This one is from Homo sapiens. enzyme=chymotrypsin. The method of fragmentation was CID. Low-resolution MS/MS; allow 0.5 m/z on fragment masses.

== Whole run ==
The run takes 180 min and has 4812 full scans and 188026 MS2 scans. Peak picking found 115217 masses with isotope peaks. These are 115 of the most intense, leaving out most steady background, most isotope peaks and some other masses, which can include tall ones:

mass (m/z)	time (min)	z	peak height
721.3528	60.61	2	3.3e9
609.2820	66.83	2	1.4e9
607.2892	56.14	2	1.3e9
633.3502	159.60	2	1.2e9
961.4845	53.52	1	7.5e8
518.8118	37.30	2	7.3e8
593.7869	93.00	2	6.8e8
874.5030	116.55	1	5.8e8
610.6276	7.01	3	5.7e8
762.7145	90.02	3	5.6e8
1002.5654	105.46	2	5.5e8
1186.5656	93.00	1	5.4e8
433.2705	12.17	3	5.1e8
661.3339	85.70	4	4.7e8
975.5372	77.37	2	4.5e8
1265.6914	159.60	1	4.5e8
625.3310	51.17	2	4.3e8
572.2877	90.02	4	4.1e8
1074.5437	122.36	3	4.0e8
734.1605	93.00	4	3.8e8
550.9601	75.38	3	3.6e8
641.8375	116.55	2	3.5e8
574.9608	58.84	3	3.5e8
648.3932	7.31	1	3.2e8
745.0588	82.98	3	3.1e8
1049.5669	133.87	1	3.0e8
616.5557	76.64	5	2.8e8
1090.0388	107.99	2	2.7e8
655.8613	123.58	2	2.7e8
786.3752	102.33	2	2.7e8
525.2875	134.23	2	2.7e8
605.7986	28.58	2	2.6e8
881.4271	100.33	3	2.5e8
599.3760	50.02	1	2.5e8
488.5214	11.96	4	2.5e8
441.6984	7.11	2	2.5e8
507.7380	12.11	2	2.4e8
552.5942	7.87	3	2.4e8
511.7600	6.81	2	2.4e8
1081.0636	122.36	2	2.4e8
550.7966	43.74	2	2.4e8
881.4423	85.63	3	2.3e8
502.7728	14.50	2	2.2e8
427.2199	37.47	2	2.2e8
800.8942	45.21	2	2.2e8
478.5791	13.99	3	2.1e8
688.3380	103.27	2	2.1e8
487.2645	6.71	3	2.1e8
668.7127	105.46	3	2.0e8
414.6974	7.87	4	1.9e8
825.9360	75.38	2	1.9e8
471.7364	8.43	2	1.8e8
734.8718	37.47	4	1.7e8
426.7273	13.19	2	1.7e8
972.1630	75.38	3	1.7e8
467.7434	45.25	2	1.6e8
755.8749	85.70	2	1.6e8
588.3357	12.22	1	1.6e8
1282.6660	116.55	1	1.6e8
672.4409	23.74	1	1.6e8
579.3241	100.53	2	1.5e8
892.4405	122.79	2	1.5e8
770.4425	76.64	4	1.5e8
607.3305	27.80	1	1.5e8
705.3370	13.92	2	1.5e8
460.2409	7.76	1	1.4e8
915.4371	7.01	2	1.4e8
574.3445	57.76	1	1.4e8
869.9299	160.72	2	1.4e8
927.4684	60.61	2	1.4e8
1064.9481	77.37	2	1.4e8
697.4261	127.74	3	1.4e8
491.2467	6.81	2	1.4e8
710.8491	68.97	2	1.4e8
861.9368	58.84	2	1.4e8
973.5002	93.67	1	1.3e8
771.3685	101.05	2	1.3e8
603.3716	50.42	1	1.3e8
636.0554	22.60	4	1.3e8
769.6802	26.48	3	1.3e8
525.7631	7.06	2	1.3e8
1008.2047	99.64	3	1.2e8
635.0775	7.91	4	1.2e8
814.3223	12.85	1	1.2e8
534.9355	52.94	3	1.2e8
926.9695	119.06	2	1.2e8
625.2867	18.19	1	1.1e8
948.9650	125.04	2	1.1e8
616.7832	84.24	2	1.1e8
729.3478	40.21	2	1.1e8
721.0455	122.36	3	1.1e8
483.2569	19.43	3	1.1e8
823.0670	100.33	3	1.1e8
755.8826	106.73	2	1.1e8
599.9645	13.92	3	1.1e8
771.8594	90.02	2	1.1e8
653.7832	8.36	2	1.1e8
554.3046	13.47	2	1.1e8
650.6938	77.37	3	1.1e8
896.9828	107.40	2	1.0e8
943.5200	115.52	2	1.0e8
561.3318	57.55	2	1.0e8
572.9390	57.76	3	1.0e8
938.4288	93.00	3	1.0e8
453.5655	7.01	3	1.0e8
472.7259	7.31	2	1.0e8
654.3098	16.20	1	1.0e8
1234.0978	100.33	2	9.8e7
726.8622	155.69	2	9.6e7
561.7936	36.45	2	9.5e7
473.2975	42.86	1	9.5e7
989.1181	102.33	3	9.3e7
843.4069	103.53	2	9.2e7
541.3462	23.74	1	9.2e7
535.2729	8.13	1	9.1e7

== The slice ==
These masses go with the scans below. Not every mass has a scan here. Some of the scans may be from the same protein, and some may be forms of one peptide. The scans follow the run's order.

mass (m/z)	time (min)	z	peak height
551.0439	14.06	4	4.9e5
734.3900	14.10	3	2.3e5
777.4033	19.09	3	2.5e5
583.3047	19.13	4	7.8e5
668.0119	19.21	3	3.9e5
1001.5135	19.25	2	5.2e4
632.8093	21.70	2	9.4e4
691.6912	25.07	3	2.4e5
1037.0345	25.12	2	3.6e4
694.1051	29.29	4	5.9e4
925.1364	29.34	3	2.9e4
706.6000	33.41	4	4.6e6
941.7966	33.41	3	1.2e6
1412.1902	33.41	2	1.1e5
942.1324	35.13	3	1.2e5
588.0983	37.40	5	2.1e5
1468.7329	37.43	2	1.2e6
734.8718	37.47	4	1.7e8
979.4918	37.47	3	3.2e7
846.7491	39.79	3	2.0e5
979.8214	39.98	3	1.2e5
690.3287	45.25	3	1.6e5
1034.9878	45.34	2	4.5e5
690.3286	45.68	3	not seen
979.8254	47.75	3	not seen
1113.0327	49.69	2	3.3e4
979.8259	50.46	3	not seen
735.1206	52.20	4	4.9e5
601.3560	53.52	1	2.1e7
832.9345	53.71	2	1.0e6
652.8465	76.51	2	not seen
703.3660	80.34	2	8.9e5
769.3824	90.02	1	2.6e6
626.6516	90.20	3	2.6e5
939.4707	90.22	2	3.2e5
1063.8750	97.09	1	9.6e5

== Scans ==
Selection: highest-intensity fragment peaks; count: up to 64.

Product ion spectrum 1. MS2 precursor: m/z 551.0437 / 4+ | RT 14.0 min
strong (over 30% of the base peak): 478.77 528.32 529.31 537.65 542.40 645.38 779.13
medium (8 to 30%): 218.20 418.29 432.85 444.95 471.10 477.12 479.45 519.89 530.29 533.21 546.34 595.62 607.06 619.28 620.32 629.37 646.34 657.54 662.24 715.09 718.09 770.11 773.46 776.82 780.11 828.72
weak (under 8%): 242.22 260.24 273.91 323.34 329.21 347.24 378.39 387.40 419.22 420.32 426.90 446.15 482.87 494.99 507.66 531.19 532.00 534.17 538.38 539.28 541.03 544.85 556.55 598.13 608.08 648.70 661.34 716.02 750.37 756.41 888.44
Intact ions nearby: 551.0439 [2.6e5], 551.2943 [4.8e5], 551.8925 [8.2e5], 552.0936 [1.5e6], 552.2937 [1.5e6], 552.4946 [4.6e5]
Candidate: LREGKQVGSGVTTDQVQAEAK
Match probability: 0.99
Source protein: Immunoglobulin heavy constant mu (IGHM, P01871) (or a close relative)
Interpreted peaks: 218.20 -> y(2)+ | 242.22 -> a(2)+ | 329.21 -> y(3)-H2O+ | 347.24 -> y(3)+ | 418.29 -> y(4)+ | 419.22 -> y(4)+ iso1 | 444.95 -> y(8)++ | 477.12 -> b(14)+++ | 478.77 -> b(9)++ | 519.89 -> b(15)+++ | 528.32 -> y(5)-H2O+ | 529.31 -> y(5)-NH3+ | 530.29 -> y(5)-NH3+ iso1 | 546.34 -> y(5)+ | 556.55 -> b(11)++ | 595.62 -> y(11)++ or b(17)+++ | 607.06 -> b(12)++ | 619.28 -> b(18)+++ | 645.38 -> y(6)+ | 646.34 -> y(6)+ iso1 | 657.54 -> b(13)++ | 662.24 -> b(19)+++ | 715.09 -> b(14)++ | 756.41 -> y(7)-NH3+ | 770.11 -> b(15)-H2O++ | 773.46 -> y(7)+ | 779.13 -> b(15)++ | 828.72 -> b(16)++ | 888.44 -> y(8)+

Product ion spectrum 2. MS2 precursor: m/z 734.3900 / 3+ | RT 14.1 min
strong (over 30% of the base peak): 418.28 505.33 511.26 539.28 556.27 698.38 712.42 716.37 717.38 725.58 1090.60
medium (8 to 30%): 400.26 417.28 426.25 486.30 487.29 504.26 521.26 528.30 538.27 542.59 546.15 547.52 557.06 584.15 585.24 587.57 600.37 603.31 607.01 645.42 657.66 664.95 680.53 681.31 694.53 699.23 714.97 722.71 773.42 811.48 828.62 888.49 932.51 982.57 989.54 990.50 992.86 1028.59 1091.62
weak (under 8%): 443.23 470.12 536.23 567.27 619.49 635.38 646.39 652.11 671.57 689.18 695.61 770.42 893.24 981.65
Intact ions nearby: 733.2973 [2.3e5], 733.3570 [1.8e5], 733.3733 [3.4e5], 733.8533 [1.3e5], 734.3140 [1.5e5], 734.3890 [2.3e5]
Same neutral mass as scan 1, in a different charge state and at about the same time. Shared peaks include scan 1's b(12)++, b(13)++, b(14)++, b(16)++, y(4)+, y(6)+, y(7)+ and y(8)+.
Candidate: LREGKQVGSGVTTDQVQAEAK
Match probability: 0.99
Source protein: Immunoglobulin heavy constant mu (IGHM, P01871) (or a close relative)
Interpreted peaks: 400.26 -> y(4)-H2O+ | 418.28 -> y(4)+ | 528.30 -> y(5)-H2O+ | 546.15 -> y(10)++ or y(5)+ | 547.52 -> b(11)-H2O++ | 556.27 -> b(11)++ | 567.27 -> b(5)-NH3+ | 607.01 -> b(12)++ | 645.42 -> y(6)+ | 657.66 -> b(13)++ | 712.42 -> b(6)+ | 714.97 -> b(14)++ | 773.42 -> y(7)+ | 811.48 -> b(7)+ | 828.62 -> b(16)++ | 888.49 -> y(8)+ | 989.54 -> y(9)+ | 990.50 -> y(9)+ iso1 | 992.86 -> b(19)++ | 1090.60 -> y(10)+ | 1091.62 -> y(10)+ iso1

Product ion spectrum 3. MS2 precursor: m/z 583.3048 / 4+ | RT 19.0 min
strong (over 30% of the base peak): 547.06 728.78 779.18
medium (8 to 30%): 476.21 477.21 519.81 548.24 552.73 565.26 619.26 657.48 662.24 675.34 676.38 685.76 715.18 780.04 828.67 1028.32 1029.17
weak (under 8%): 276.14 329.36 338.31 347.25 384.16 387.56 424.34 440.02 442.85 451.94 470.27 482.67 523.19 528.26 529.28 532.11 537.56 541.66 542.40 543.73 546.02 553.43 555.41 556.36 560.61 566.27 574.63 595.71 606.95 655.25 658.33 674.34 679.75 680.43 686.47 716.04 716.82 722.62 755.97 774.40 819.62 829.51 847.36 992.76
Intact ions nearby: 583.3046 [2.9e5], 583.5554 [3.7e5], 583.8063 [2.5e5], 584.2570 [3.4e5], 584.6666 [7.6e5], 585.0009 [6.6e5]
Relative to scan 2, the neutral mass is about 129.04 Da heavier. The peaks in common include scan 2's b(12)++, b(13)++, b(14)++ and b(16)++. Shifted by that mass: scan 2's y(6)+ to 774.40 (y(7)+ here).
Candidate: LREGKQVGSGVTTDQVQAEAKE
Match probability: 0.99
Source protein: Immunoglobulin heavy constant mu (IGHM, P01871) (or a close relative)
Interpreted peaks: 276.14 -> y(2)+ | 347.25 -> y(3)+ | 476.21 -> y(4)+ | 519.81 -> b(15)+++ | 552.73 -> b(16)+++ | 606.95 -> b(12)++ | 619.26 -> b(18)+++ | 657.48 -> b(13)++ | 662.24 -> b(19)+++ | 675.34 -> y(6)+ | 676.38 -> y(6)+ iso1 | 685.76 -> b(20)+++ | 715.18 -> b(14)++ | 728.78 -> b(21)+++ | 774.40 -> y(7)+ | 779.18 -> b(15)++ | 828.67 -> b(16)++ | 1028.32 -> b(20)++

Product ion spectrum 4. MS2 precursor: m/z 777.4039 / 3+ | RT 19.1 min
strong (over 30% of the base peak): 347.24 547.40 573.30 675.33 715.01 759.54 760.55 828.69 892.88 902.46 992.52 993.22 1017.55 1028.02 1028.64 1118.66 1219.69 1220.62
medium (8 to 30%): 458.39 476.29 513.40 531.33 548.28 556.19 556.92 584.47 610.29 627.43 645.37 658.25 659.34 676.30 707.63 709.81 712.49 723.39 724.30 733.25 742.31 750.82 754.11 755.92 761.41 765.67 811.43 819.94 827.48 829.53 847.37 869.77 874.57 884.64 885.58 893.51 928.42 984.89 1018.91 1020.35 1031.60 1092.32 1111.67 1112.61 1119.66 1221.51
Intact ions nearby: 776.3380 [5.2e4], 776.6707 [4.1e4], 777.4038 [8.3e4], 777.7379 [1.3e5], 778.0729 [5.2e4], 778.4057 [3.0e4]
The same neutral mass as scan 3, at another charge and at about the same time. The peaks in common include that scan's b(14)++, b(16)++, b(20)++, y(3)+, y(4)+ and y(6)+.
Candidate: LREGKQVGSGVTTDQVQAEAKE
Match probability: 0.99
Source protein: Immunoglobulin heavy constant mu (IGHM, P01871) (or a close relative)
Interpreted peaks: 347.24 -> y(3)+ | 476.29 -> y(4)+ | 547.40 -> y(5)+ | 584.47 -> b(5)+ | 610.29 -> y(11)++ | 675.33 -> y(6)+ | 676.30 -> y(6)+ iso1 | 712.49 -> b(6)+ | 715.01 -> b(14)++ | 811.43 -> b(7)+ | 828.69 -> b(16)++ | 892.88 -> b(17)++ | 902.46 -> y(8)+ | 928.42 -> b(18)++ | 992.52 -> b(19)++ | 1017.55 -> y(9)+ | 1028.02 -> b(20)++ | 1092.32 -> b(21)++ | 1111.67 -> b(11)+ | 1118.66 -> y(10)+ | 1119.66 -> y(10)+ iso1 | 1219.69 -> y(11)+ | 1220.62 -> y(11)+ iso1

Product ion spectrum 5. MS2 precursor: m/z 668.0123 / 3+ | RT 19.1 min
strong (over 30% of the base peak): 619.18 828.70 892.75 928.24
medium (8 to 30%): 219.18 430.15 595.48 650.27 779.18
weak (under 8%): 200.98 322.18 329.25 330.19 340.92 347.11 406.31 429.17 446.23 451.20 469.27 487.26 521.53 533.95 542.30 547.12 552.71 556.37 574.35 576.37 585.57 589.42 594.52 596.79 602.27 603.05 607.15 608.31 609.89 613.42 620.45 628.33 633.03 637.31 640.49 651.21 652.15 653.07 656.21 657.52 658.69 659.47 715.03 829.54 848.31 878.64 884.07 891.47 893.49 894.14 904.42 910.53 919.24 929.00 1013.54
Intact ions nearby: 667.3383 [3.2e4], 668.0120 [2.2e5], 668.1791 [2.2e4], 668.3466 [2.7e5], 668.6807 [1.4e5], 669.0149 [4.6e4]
Against scan 1, this peptide measures about 199.13 Da lighter. Recurring here: that scan's b(12)++, b(13)++, b(14)++, b(15)++, b(16)++ and b(18)+++. Shifted by that mass, divided by the ion's charge: scan 1's b(19)+++ to 595.48 (b(17)+++ here), y(4)+ to 219.18 (y(2)+ here), y(5)+ to 347.11 (y(3)+ here), y(6)+ to 446.23 (y(4)+ here).
Candidate: LREGKQVGSGVTTDQVQAE
Match probability: 0.99
Source protein: Immunoglobulin heavy constant mu (IGHM, P01871) (or a close relative)
Interpreted peaks: 219.18 -> y(2)+ | 329.25 -> y(3)-H2O+ | 347.11 -> y(3)+ | 406.31 -> b(7)++ | 446.23 -> y(4)+ | 595.48 -> b(17)+++ | 607.15 -> b(12)++ | 619.18 -> b(18)+++ | 657.52 -> b(13)++ | 715.03 -> b(14)++ | 779.18 -> b(15)++ | 828.70 -> b(16)++ | 891.47 -> y(8)+ | 892.75 -> b(17)++ | 928.24 -> b(18)++

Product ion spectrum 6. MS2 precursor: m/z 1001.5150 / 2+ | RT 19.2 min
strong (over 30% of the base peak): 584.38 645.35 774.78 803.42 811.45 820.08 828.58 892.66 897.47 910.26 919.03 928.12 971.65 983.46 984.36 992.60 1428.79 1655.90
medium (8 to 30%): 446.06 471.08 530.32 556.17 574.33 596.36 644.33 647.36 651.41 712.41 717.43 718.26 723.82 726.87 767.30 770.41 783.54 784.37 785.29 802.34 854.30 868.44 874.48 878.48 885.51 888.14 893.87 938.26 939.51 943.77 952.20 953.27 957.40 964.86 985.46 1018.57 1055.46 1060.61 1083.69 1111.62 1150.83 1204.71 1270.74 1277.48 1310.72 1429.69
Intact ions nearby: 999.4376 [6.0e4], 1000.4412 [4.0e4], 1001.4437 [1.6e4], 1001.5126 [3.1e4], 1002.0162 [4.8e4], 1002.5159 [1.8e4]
The same neutral mass as scan 5, at another charge and at about the same time. The peaks in common include that scan's b(16)++, b(17)++ and b(18)++.
Candidate: LREGKQVGSGVTTDQVQAE
Match probability: 0.99
Source protein: Immunoglobulin heavy constant mu (IGHM, P01871) (or a close relative)
Interpreted peaks: 574.33 -> y(5)+ | 584.38 -> b(5)+ | 712.41 -> b(6)+ | 783.54 -> a(7)+ | 802.34 -> y(16)++ | 811.45 -> b(7)+ | 828.58 -> b(16)++ | 868.44 -> b(8)+ | 874.48 -> y(8)-NH3+ | 892.66 -> b(17)++ | 928.12 -> b(18)++ | 992.60 -> prec-H2O++ | 1111.62 -> b(11)+ | 1428.79 -> b(14)+ | 1429.69 -> b(14)+ iso1 | 1655.90 -> b(16)+

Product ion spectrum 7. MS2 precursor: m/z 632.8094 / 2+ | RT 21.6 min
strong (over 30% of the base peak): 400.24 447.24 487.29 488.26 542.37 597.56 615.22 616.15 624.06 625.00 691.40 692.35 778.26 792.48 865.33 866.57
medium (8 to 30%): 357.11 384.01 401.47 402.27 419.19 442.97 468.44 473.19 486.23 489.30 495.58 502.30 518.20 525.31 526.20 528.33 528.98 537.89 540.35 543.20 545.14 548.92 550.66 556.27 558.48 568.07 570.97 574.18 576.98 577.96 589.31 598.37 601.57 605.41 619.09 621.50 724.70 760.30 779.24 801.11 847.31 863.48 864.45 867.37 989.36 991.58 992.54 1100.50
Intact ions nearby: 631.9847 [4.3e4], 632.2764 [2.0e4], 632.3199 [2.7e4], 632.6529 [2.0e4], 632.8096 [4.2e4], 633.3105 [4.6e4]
Candidate: IC[Carbamidomethyl]QATGFSPRQ
Match probability: 0.99
Source protein: Immunoglobulin heavy constant mu (IGHM, P01871) (or a close relative)
Interpreted peaks: 400.24 -> y(3)+ | 473.19 -> b(4)+ | 487.29 -> y(4)+ | 556.27 -> b(5)-H2O+ | 624.06 -> prec-H2O++ | 691.40 -> y(6)+ | 760.30 -> b(7)-H2O+ | 778.26 -> b(7)+ | 779.24 -> b(7)+ iso1 | 792.48 -> y(7)+ | 847.31 -> b(8)-H2O+ | 863.48 -> y(8)+ | 865.33 -> b(8)+ | 991.58 -> y(9)+ | 1100.50 -> b(10)-H2O+

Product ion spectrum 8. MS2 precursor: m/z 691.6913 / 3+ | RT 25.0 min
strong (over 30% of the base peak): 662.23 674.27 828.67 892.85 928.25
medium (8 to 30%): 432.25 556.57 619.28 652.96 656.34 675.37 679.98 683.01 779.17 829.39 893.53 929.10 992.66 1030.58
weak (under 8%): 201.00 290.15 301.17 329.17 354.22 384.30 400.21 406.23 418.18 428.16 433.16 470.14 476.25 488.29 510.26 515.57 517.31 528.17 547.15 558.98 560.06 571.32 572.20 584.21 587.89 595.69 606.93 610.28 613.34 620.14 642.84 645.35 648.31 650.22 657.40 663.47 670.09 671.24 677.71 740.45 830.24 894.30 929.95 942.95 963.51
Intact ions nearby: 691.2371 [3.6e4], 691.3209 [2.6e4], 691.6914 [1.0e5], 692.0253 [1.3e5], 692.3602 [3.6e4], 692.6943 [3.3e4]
Against scan 6, the neutral mass is about 71.04 Da heavier. Recurring here: that scan's b(5)+, b(16)++, b(17)++ and b(18)++. Moved by the same mass: that scan's y(5)+ to 645.35 (y(6)+ here).
Candidate: LREGKQVGSGVTTDQVQAEA
Match probability: 0.99
Source protein: Immunoglobulin heavy constant mu (IGHM, P01871) (or a close relative)
Interpreted peaks: 290.15 -> y(3)+ | 400.21 -> y(4)-H2O+ | 418.18 -> y(4)+ | 517.31 -> y(5)+ | 556.57 -> b(11)++ | 584.21 -> b(5)+ | 606.93 -> b(12)++ | 619.28 -> b(18)+++ | 645.35 -> y(6)+ | 662.23 -> b(19)+++ | 779.17 -> b(15)++ | 828.67 -> b(16)++ | 829.39 -> y(17)-NH3++ or y(17)-H2O++ | 892.85 -> b(17)++ | 893.53 -> y(18)-H2O++ | 928.25 -> b(18)++ | 992.66 -> b(19)++

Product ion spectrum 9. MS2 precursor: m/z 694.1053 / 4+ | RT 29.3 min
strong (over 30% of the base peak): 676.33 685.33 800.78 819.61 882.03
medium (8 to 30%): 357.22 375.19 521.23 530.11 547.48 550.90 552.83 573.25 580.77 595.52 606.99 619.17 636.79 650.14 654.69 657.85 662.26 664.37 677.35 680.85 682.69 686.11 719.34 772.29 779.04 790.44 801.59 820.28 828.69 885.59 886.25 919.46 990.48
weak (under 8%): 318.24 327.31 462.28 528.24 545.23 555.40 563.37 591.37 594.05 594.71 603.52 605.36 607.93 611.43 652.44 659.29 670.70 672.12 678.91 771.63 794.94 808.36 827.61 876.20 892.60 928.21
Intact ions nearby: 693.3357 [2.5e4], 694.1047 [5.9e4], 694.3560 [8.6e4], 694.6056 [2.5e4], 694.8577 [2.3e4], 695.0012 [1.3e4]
Against scan 3, the neutral mass is about 443.20 Da heavier. Recurring here: that scan's b(12)++, b(13)++, b(15)++, b(16)++, b(16)+++, b(18)+++ and b(19)+++. Shifted by that mass: that scan's y(2)+ to 719.34 (y(7)+ here), y(3)+ to 790.44 (y(8)+ here), y(4)+ to 919.46 (y(9)+ here).
Candidate: LREGKQVGSGVTTDQVQAEAKESGPTT
Match probability: 0.99
Source protein: Immunoglobulin heavy constant mu (IGHM, P01871) (or a close relative)
Interpreted peaks: 318.24 -> y(3)+ | 375.19 -> y(4)+ | 462.28 -> y(5)+ | 552.83 -> b(16)+++ | 573.25 -> y(6)-H2O+ | 591.37 -> y(6)+ | 595.52 -> b(17)+++ | 606.99 -> b(12)++ | 619.17 -> b(18)+++ | 657.85 -> b(13)++ | 662.26 -> b(19)+++ | 719.34 -> y(7)+ | 779.04 -> b(15)++ | 790.44 -> y(8)+ | 800.78 -> b(23)+++ | 819.61 -> b(24)+++ or b(16)-H2O++ | 828.69 -> b(16)++ | 892.60 -> b(17)++ | 919.46 -> y(9)+ | 928.21 -> b(18)++ | 990.48 -> y(10)+

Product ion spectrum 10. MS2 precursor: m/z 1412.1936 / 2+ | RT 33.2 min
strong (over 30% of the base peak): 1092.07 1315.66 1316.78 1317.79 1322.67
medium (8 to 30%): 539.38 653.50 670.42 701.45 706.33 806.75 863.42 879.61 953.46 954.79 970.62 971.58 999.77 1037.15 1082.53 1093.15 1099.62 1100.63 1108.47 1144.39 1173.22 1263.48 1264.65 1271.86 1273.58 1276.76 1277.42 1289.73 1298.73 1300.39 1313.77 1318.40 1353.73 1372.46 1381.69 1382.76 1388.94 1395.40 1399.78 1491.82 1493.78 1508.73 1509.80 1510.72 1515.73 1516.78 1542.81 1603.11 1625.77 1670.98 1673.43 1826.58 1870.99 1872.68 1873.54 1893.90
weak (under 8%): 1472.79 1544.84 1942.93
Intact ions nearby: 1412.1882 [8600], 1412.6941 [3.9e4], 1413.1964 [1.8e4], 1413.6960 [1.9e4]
Candidate: REGKQVGSGVTTDQVQAEAKESGPTTY
Match probability: 0.90
Source protein: Immunoglobulin heavy constant mu (IGHM, P01871) (or a close relative)
Interpreted peaks: 670.42 -> a(6)+ | 953.46 -> y(9)+ | 970.62 -> a(10)+ | 1082.53 -> y(10)+ or b(11)-NH3+ | 1099.62 -> b(11)+ | 1298.73 -> b(13)-NH3+ | 1315.66 -> b(13)+ | 1508.73 -> y(14)+ | 1509.80 -> y(14)+ iso1 | 1542.81 -> b(15)+ | 1670.98 -> b(16)+ | 1870.99 -> b(18)+

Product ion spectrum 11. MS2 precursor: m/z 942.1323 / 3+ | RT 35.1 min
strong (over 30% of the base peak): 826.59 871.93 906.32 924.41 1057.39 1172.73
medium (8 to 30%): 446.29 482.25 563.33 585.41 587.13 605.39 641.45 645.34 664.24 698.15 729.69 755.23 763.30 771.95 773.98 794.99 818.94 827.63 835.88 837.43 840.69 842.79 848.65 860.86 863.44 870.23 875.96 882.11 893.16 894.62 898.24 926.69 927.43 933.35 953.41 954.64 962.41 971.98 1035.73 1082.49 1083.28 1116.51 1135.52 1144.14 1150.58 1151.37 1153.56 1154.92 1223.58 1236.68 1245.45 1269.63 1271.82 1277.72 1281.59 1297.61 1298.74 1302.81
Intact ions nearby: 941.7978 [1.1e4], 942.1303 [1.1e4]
Candidate: REGKQVGSGVTTDQVQAEAKESGPTTY isolated at M+1
Match probability: 0.90
Source protein: Immunoglobulin heavy constant mu (IGHM, P01871) (or a close relative)
Interpreted peaks: 641.45 -> y(12)++ | 755.23 -> y(14)++ or b(7)+ | 771.95 -> b(15)++ | 835.88 -> b(16)++ | 871.93 -> b(17)++ | 953.41 -> y(9)+ | 1035.73 -> b(20)++ | 1082.49 -> y(10)+ | 1153.56 -> y(11)+ | 1269.63 -> y(25)++ | 1281.59 -> y(12)+

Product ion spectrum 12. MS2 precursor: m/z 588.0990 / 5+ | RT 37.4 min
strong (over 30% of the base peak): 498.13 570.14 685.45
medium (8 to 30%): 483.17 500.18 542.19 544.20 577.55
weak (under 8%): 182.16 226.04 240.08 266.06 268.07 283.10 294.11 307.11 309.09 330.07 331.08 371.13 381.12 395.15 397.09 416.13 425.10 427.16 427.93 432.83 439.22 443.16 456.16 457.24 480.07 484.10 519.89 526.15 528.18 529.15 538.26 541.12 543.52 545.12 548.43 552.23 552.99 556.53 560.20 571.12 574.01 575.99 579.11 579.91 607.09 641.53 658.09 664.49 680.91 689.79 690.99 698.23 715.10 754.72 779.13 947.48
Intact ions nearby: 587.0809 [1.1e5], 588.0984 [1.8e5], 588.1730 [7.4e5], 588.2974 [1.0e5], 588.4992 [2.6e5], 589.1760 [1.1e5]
Candidate: LREGKQVGSGVTTDQVQAEAKESGPTTY
Match probability: 0.90
Source protein: Immunoglobulin heavy constant mu (IGHM, P01871) (or a close relative)
Interpreted peaks: 182.16 -> y(1)+ | 283.10 -> y(2)+ | 456.16 -> b(4)+ | 538.26 -> y(5)+ | 542.19 -> y(10)++ | 577.55 -> y(11)++

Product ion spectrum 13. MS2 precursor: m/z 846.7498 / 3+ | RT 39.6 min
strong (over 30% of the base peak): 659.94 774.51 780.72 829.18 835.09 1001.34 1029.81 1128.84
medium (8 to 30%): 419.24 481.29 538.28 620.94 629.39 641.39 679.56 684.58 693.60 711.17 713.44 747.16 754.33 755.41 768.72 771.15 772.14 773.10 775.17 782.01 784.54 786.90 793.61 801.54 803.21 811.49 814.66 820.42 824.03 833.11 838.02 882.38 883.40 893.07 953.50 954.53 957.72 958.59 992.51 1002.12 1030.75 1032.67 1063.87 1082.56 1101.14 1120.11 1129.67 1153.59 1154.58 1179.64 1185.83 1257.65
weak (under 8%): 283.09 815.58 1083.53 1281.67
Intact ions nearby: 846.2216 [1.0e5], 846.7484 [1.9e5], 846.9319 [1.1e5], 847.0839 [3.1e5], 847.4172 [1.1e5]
Candidate: GKQVGSGVTTDQVQAEAKESGPTTY
Match probability: 0.99
Source protein: Immunoglobulin heavy constant mu (IGHM, P01871) (or a close relative)
Interpreted peaks: 283.09 -> y(2)+ | 481.29 -> y(4)+ | 538.28 -> y(5)+ | 629.39 -> b(13)++ | 641.39 -> y(12)++ | 684.58 -> b(14)-H2O++ | 693.60 -> b(14)++ | 713.44 -> b(8)+ | 754.33 -> y(7)+ | 755.41 -> y(7)+ iso1 | 784.54 -> b(16)-H2O++ | 793.61 -> b(16)++ | 829.18 -> b(17)++ | 882.38 -> y(8)+ | 883.40 -> y(8)+ iso1 | 893.07 -> b(18)++ | 953.50 -> y(9)+ | 954.53 -> y(9)+ iso1 | 957.72 -> b(19)++ | 1001.34 -> b(20)++ | 1029.81 -> b(21)++ | 1063.87 -> y(21)++ | 1082.56 -> y(10)+ | 1083.53 -> y(10)+ iso1 | 1128.84 -> b(23)++ | 1153.59 -> y(11)+ | 1154.58 -> y(11)+ iso1 | 1257.65 -> b(13)+ | 1281.67 -> y(12)+

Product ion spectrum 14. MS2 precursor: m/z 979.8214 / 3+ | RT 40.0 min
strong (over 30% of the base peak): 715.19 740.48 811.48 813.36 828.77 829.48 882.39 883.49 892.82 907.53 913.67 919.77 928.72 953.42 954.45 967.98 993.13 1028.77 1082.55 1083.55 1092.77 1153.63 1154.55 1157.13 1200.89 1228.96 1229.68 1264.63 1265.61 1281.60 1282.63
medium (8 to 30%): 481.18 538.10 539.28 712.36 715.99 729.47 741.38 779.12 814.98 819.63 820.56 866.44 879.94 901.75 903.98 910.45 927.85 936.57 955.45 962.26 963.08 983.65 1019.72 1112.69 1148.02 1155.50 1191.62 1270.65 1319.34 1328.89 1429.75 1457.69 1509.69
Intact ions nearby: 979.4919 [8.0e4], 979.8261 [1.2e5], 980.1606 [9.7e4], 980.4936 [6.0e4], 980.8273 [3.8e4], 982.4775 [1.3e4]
Candidate: LREGKQ[Deamidated]VGSGVTTDQVQAEAKESGPTTY
Match probability: 0.30
Could also be: LREGKQVGSGVTTDQ[Deamidated]VQAEAKESGPTTY, probability 0.20; LREGKQVGSGVTTDQVQ[Deamidated]AEAKESGPTTY, probability 0.20
Source protein: Immunoglobulin heavy constant mu (IGHM, P01871) (or a close relative), if the peptide is right
Interpreted peaks under the best match: 481.18 -> y(4)+ | 538.10 -> y(5)+ | 882.39 -> y(8)+ | 892.82 -> b(17)++ | 913.67 -> y(17)++ | 919.77 -> b(27)+++ or b(18)-H2O++ | 928.72 -> b(18)++ | 953.42 -> y(9)+ | 993.13 -> b(19)++ | 1019.72 -> b(20)-H2O++ | 1028.77 -> b(20)++ | 1082.55 -> y(10)+ | 1083.55 -> y(10)+ iso1 | 1092.77 -> b(21)++ | 1112.69 -> b(11)+ | 1148.02 -> b(22)-H2O++ | 1153.63 -> y(11)+ | 1154.55 -> y(11)+ iso1 | 1157.13 -> b(22)++ | 1191.62 -> b(23)-H2O++ | 1200.89 -> b(23)++ | 1228.96 -> b(24)++ | 1281.60 -> y(12)+ | 1319.34 -> b(26)-H2O++ | 1429.75 -> b(14)+

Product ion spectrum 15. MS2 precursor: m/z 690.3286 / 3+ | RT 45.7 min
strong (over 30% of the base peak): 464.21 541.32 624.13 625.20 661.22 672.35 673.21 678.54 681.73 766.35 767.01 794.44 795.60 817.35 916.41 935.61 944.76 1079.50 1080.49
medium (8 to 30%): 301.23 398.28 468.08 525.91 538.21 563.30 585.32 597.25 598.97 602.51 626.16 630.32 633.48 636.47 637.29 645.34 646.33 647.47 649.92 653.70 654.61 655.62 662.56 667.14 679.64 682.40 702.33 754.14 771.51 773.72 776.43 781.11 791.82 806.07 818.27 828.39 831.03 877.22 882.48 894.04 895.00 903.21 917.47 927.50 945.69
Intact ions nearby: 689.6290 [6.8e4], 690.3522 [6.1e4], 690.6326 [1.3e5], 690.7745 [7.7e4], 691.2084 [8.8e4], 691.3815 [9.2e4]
Compared with scan 13, the neutral mass is about 469.26 Da lighter. The peaks in common include that scan's y(5)+, y(7)+ and y(8)+. Moved by the same mass, divided by the ion's charge: that scan's b(20)++ to 766.35 (b(15)++ here), b(23)++ to 894.04 (b(18)++ here).
Candidate: SGVTTDQVQAEAKESGPTTY
Match probability: 0.90
Source protein: Immunoglobulin heavy constant mu (IGHM, P01871) (or a close relative)
Interpreted peaks: 538.21 -> y(5)+ | 754.14 -> y(7)+ | 766.35 -> b(15)++ | 882.48 -> y(8)+ | 894.04 -> b(18)++ | 916.41 -> b(9)+ | 917.47 -> b(9)+ iso1 | 944.76 -> b(19)++

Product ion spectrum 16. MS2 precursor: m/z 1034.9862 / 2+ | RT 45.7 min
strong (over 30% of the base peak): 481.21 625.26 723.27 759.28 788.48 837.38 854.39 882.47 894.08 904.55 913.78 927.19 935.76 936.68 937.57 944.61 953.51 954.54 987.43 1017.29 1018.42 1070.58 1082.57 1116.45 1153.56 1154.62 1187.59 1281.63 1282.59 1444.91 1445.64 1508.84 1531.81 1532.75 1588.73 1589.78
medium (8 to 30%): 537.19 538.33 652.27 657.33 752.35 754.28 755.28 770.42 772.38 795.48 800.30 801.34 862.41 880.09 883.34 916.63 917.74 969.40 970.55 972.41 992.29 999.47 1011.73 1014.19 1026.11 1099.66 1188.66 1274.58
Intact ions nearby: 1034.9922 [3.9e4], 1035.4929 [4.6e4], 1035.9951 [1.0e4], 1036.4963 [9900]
Same neutral mass as scan 15, in a different charge state and at about the same time. Shared peaks include that scan's b(9)+, b(18)++, b(19)++, y(5)+, y(7)+ and y(8)+.
Candidate: SGVTTDQVQAEAKESGPTTY
Match probability: 0.99
Source protein: Immunoglobulin heavy constant mu (IGHM, P01871) (or a close relative)
Interpreted peaks: 481.21 -> y(4)+ | 538.33 -> y(5)+ | 625.26 -> y(6)+ | 754.28 -> y(7)+ | 770.42 -> b(8)-H2O+ | 788.48 -> b(8)+ | 882.47 -> y(8)+ | 883.34 -> y(8)+ iso1 | 894.08 -> b(18)++ | 916.63 -> b(9)+ | 944.61 -> b(19)++ | 953.51 -> y(9)+ | 954.54 -> y(9)+ iso1 | 987.43 -> b(10)+ | 1026.11 -> prec-H2O++ | 1082.57 -> y(10)+ | 1116.45 -> b(11)+ | 1153.56 -> y(11)+ | 1154.62 -> y(11)+ iso1 | 1187.59 -> b(12)+ | 1188.66 -> b(12)+ iso1 | 1281.63 -> y(12)+ | 1282.59 -> y(12)+ iso1 | 1508.84 -> y(14)+ | 1531.81 -> b(15)+ | 1532.75 -> b(15)+ iso1 | 1588.73 -> b(16)+

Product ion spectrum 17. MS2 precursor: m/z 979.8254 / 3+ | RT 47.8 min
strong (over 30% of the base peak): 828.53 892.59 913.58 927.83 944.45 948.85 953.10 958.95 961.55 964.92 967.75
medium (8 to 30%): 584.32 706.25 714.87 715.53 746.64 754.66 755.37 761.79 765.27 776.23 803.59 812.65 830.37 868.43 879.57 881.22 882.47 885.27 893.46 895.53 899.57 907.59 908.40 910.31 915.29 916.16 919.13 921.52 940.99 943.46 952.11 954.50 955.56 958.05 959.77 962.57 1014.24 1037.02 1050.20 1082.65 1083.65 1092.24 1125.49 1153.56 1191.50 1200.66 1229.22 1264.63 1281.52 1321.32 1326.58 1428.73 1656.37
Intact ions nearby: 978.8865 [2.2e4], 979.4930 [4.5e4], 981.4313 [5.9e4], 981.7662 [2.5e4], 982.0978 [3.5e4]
Candidate: LREGKQVGSGVTTDQVQAEAKESGPTTY isolated at M+1
Match probability: 0.90
Source protein: Immunoglobulin heavy constant mu (IGHM, P01871) (or a close relative)
Interpreted peaks: 584.32 -> b(5)+ | 714.87 -> b(14)++ | 812.65 -> y(15)++ | 828.53 -> b(16)++ | 868.43 -> b(8)+ | 882.47 -> y(8)+ | 892.59 -> b(17)++ | 913.58 -> y(17)++ | 919.13 -> b(18)-H2O++ or b(27)+++ | 927.83 -> b(18)++ | 1092.24 -> b(21)++ | 1153.56 -> y(11)+ | 1281.52 -> y(12)+ | 1428.73 -> b(14)+

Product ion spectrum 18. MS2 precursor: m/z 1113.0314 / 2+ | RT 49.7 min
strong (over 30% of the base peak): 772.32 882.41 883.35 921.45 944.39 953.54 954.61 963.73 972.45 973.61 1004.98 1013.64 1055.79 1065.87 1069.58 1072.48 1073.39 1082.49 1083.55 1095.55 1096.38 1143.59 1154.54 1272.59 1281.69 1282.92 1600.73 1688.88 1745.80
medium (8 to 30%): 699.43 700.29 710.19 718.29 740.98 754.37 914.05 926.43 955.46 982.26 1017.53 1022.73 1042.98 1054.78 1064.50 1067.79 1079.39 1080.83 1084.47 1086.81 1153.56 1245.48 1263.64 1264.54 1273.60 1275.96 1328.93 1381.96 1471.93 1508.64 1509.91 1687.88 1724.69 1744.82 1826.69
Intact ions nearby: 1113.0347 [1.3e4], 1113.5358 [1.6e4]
Against scan 15, the neutral mass is about 156.08 Da heavier. Recurring here: scan 15's y(7)+ and y(8)+. Moved by the same mass, divided by the ion's charge: scan 15's b(9)+ to 1072.48 (b(11)+ here), b(19)++ to 1022.73 (b(21)++ here).
Candidate: VGSGVTTDQVQAEAKESGPTTY
Match probability: 0.99
Source protein: Immunoglobulin heavy constant mu (IGHM, P01871) (or a close relative)
Interpreted peaks: 699.43 -> b(8)-H2O+ | 754.37 -> y(7)+ | 882.41 -> y(8)+ | 921.45 -> b(19)++ | 926.43 -> b(10)-H2O+ | 944.39 -> b(10)+ | 953.54 -> y(9)+ | 954.61 -> y(9)+ iso1 | 1022.73 -> b(21)++ | 1064.50 -> y(10)-H2O+ | 1072.48 -> b(11)+ | 1082.49 -> y(10)+ | 1143.59 -> b(12)+ | 1153.56 -> y(11)+ | 1263.64 -> y(12)-H2O+ | 1272.59 -> b(13)+ | 1273.60 -> b(13)+ iso1 | 1281.69 -> y(12)+ | 1508.64 -> y(14)+ | 1600.73 -> b(16)+ | 1687.88 -> b(17)+ | 1724.69 -> y(16)+ | 1744.82 -> b(18)+ | 1745.80 -> b(18)+ iso1

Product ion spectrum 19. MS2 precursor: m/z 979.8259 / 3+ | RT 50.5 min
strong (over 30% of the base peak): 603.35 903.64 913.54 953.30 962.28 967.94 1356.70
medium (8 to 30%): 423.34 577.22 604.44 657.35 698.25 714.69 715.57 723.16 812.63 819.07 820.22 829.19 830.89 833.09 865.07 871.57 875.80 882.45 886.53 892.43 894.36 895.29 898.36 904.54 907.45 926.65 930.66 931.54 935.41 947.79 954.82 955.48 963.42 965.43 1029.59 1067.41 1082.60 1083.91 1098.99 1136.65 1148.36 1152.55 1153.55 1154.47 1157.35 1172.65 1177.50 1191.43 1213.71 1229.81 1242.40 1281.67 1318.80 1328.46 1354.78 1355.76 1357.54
Candidate: LREGKQVGSGVTTDQVQAEAKESGPTTY isolated at M+1
Match probability: 0.90
Source protein: Immunoglobulin heavy constant mu (IGHM, P01871) (or a close relative)
Interpreted peaks: 657.35 -> b(13)++ | 812.63 -> y(15)++ | 882.45 -> y(8)+ | 892.43 -> b(17)++ | 913.54 -> y(17)++ | 953.30 -> y(9)+ | 955.48 -> b(9)+ | 1082.60 -> y(10)+ | 1153.55 -> y(11)+ | 1154.47 -> y(11)+ iso1 | 1281.67 -> y(12)+ | 1318.80 -> b(26)-H2O++

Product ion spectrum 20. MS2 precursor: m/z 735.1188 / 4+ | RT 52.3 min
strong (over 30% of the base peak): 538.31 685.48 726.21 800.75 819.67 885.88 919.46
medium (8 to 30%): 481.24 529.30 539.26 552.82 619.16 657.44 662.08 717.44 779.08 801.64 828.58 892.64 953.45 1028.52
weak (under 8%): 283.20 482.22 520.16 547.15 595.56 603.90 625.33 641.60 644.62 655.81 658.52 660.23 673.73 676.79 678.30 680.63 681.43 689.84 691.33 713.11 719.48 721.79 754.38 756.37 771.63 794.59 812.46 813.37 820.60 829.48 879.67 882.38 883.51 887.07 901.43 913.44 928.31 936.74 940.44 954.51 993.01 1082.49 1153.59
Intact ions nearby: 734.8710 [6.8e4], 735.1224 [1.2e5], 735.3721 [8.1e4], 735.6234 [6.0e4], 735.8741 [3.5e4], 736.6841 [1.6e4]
Candidate: LREGKQVGSGVTTDQVQ[Deamidated]AEAKESGPTTY
Match probability: 0.45
Could also be: LREGKQ[Deamidated]VGSGVTTDQVQAEAKESGPTTY, probability 0.25; LREGKQVGSGVTTDQVQAEAKESGPTTY isolated at M+1, probability 0.10; LREGKQVGSGVTTDQ[Deamidated]VQAEAKESGPTTY, probability 0.10
Source protein: Immunoglobulin heavy constant mu (IGHM, P01871) (or a close relative)
Interpreted peaks under the best match: 283.20 -> y(2)+ | 481.24 -> y(4)+ | 482.22 -> y(4)+ iso1 | 538.31 -> y(5)+ | 539.26 -> y(5)+ iso1 | 552.82 -> b(16)+++ | 625.33 -> y(6)+ | 657.44 -> b(13)++ | 754.38 -> y(7)+ | 779.08 -> b(15)++ | 800.75 -> b(23)+++ | 819.67 -> b(16)-H2O++ or b(24)+++ | 828.58 -> b(16)++ | 882.38 -> y(8)+ | 883.51 -> y(8)+ iso1 | 885.88 -> b(26)+++ | 919.46 -> b(27)+++ or b(18)-H2O++ | 953.45 -> y(9)+ | 954.51 -> y(9)+ iso1 | 993.01 -> b(19)++ | 1028.52 -> b(20)++ | 1082.49 -> y(10)+ | 1153.59 -> y(11)+

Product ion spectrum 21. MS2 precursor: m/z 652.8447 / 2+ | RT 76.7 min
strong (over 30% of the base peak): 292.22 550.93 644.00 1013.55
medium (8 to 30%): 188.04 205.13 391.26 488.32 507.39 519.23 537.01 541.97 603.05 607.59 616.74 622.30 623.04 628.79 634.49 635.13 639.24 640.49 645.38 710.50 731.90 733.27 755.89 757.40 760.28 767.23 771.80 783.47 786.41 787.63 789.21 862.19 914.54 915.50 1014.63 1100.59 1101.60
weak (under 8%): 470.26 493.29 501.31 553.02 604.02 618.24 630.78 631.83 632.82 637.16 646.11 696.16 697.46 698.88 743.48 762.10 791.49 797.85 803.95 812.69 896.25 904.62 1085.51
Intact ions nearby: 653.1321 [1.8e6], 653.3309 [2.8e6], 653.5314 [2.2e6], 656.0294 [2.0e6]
Candidate: GFSPRQIQVSW
Match probability: 0.99
Source protein: Immunoglobulin heavy constant mu (IGHM, P01871)
Interpreted peaks: 188.04 -> y(1)-NH3+ or b(2)-NH3+ | 205.13 -> y(1)+ or b(2)+ | 292.22 -> y(2)+ or b(3)+ | 391.26 -> y(3)+ | 501.31 -> y(4)-H2O+ | 507.39 -> y(8)++ or b(9)++ | 519.23 -> y(4)+ | 541.97 -> y(9)-H2O++ or b(10)-H2O++ | 550.93 -> y(9)++ or b(10)++ | 644.00 -> prec-H2O++ | 645.38 -> a(6)+ | 743.48 -> y(6)-NH3+ | 760.28 -> y(6)+ | 786.41 -> b(7)+ | 914.54 -> b(8)+ | 915.50 -> b(8)+ iso1 | 1013.55 -> y(8)+ | 1014.63 -> y(8)+ iso1 | 1100.59 -> y(9)+ or b(10)+

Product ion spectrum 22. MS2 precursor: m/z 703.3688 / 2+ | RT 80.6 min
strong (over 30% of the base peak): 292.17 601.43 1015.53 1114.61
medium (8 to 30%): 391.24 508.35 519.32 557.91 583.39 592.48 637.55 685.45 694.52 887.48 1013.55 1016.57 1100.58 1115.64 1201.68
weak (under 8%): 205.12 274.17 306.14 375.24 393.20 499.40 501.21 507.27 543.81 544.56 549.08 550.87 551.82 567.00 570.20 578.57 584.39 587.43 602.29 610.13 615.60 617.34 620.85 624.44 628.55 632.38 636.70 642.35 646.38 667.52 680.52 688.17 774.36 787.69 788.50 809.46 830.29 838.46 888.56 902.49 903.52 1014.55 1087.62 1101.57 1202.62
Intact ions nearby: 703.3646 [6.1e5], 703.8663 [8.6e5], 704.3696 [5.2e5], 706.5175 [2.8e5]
Compared with scan 21, the neutral mass is about 101.05 Da heavier. Shared peaks include that scan's y(3)+, y(4)+ and y(8)+. Moved by the same mass: that scan's b(7)+ to 887.48 (b(8)+ here), b(8)+ to 1015.53 (b(9)+ here).
Candidate: TGFSPRQIQVSW
Match probability: 0.99
Source protein: Immunoglobulin heavy constant mu (IGHM, P01871)
Interpreted peaks: 205.12 -> y(1)+ | 274.17 -> y(2)-H2O+ | 292.17 -> y(2)+ | 306.14 -> b(3)+ | 375.24 -> b(4)-H2O+ | 391.24 -> y(3)+ | 393.20 -> b(4)+ | 501.21 -> y(4)-H2O+ | 507.27 -> y(8)++ | 508.35 -> b(9)++ | 519.32 -> y(4)+ | 550.87 -> y(9)++ | 557.91 -> b(10)++ | 592.48 -> b(11)-H2O++ | 601.43 -> b(11)++ | 624.44 -> y(10)++ | 632.38 -> y(5)+ | 646.38 -> b(6)+ | 694.52 -> prec-H2O++ | 774.36 -> b(7)+ | 887.48 -> b(8)+ | 888.56 -> b(8)+ iso1 | 1013.55 -> y(8)+ | 1014.55 -> y(8)+ iso1 | 1015.53 -> b(9)+ | 1016.57 -> b(9)+ iso1 | 1100.58 -> y(9)+ | 1101.57 -> y(9)+ iso1 | 1114.61 -> b(10)+ | 1115.64 -> b(10)+ iso1 | 1201.68 -> b(11)+ | 1202.62 -> b(11)+ iso1

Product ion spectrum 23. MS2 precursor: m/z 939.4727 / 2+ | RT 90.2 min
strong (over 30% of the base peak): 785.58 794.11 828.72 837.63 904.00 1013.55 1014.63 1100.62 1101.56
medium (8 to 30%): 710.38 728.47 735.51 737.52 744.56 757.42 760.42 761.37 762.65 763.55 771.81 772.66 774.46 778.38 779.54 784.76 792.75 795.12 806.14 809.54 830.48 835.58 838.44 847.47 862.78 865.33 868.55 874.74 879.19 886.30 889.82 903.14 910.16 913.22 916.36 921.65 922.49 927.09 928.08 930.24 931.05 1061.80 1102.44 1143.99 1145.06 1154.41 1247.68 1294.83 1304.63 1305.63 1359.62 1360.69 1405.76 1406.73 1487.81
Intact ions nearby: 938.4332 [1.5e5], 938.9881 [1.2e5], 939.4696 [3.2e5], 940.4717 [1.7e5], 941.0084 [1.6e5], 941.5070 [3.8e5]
Against scan 22, this peptide measures about 472.21 Da heavier. Recurring here: scan 22's y(8)+ and y(9)+. Moved by the same mass, divided by the ion's charge: that scan's b(3)+ to 778.38 (b(7)+ here), b(4)+ to 865.33 (b(8)+ here), b(8)+ to 1359.62 (b(12)+ here), b(9)+ to 1487.81 (b(13)+ here), b(11)++ to 837.63 (b(15)++ here).
Candidate: IC[Carbamidomethyl]QATGFSPRQIQVSW
Match probability: 0.99
Source protein: Immunoglobulin heavy constant mu (IGHM, P01871)
Interpreted peaks: 760.42 -> y(6)+ | 778.38 -> b(7)+ | 794.11 -> b(14)++ or y(14)-H2O++ | 837.63 -> b(15)++ | 847.47 -> b(8)-H2O+ | 865.33 -> b(8)+ | 916.36 -> y(7)+ | 1013.55 -> y(8)+ | 1014.63 -> y(8)+ iso1 | 1100.62 -> y(9)+ | 1101.56 -> y(9)+ iso1 | 1247.68 -> y(10)+ | 1304.63 -> y(11)+ | 1305.63 -> y(11)+ iso1 | 1359.62 -> b(12)+ | 1360.69 -> b(12)+ iso1 | 1405.76 -> y(12)+ | 1487.81 -> b(13)+

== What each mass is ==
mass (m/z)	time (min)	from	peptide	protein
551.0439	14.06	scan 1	LREGKQVGSGVTTDQVQAEAK	IGHM (or a close relative)
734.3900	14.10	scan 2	LREGKQVGSGVTTDQVQAEAK	IGHM (or a close relative)
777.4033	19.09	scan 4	LREGKQVGSGVTTDQVQAEAKE	IGHM (or a close relative)
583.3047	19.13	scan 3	LREGKQVGSGVTTDQVQAEAKE	IGHM (or a close relative)
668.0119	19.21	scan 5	LREGKQVGSGVTTDQVQAE	IGHM (or a close relative)
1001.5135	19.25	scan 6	LREGKQVGSGVTTDQVQAE	IGHM (or a close relative)
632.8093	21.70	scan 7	IC[Carbamidomethyl]QATGFSPRQ	IGHM (or a close relative)
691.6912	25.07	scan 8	LREGKQVGSGVTTDQVQAEA	IGHM (or a close relative)
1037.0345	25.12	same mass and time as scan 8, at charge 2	LREGKQVGSGVTTDQVQAEA	IGHM (or a close relative)
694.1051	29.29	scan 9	LREGKQVGSGVTTDQVQAEAKESGPTT	IGHM (or a close relative)
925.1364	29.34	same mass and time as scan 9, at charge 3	LREGKQVGSGVTTDQVQAEAKESGPTT	IGHM (or a close relative)
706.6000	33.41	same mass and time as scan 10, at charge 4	REGKQVGSGVTTDQVQAEAKESGPTTY	IGHM (or a close relative)
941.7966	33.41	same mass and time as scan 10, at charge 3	REGKQVGSGVTTDQVQAEAKESGPTTY	IGHM (or a close relative)
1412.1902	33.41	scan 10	REGKQVGSGVTTDQVQAEAKESGPTTY	IGHM (or a close relative)
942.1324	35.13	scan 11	REGKQVGSGVTTDQVQAEAKESGPTTY isolated at M+1	IGHM (or a close relative)
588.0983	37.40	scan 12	LREGKQVGSGVTTDQVQAEAKESGPTTY	IGHM (or a close relative)
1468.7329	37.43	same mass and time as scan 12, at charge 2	LREGKQVGSGVTTDQVQAEAKESGPTTY	IGHM (or a close relative)
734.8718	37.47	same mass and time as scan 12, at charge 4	LREGKQVGSGVTTDQVQAEAKESGPTTY	IGHM (or a close relative)
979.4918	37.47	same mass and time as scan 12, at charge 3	LREGKQVGSGVTTDQVQAEAKESGPTTY	IGHM (or a close relative)
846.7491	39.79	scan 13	GKQVGSGVTTDQVQAEAKESGPTTY	IGHM (or a close relative)
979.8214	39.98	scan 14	LREGKQ[Deamidated]VGSGVTTDQVQAEAKESGPTTY (only a guess)	IGHM (or a close relative), if the peptide is right
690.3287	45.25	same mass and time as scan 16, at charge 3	SGVTTDQVQAEAKESGPTTY	IGHM (or a close relative)
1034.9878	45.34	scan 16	SGVTTDQVQAEAKESGPTTY	IGHM (or a close relative)
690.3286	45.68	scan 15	SGVTTDQVQAEAKESGPTTY	IGHM (or a close relative)
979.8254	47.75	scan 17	LREGKQVGSGVTTDQVQAEAKESGPTTY isolated at M+1	IGHM (or a close relative)
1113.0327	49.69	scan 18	VGSGVTTDQVQAEAKESGPTTY	IGHM (or a close relative)
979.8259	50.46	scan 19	LREGKQVGSGVTTDQVQAEAKESGPTTY isolated at M+1	IGHM (or a close relative)
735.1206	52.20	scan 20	LREGKQVGSGVTTDQVQ[Deamidated]AEAKESGPTTY (modification uncertain)	IGHM (or a close relative)
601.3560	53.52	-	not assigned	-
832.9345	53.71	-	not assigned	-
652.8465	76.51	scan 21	GFSPRQIQVSW	IGHM
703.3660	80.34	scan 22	TGFSPRQIQVSW	IGHM
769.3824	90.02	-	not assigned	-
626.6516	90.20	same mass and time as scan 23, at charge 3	IC[Carbamidomethyl]QATGFSPRQIQVSW	IGHM
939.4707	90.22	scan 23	IC[Carbamidomethyl]QATGFSPRQIQVSW	IGHM
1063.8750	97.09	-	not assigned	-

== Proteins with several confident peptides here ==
- Scans 1, 2, 3, 4, 5, 6, 7, 8, 9, 10, 11, 12, 13, 15, 16, 17, 18, 19, 20, 21, 22 and 23: 14 peptides of Immunoglobulin heavy constant mu (IGHM, P01871). These scans cover residues 133-176 of its 474 residues. 11 of the peptides could also come from a close relative. Scan 14 may belong here too.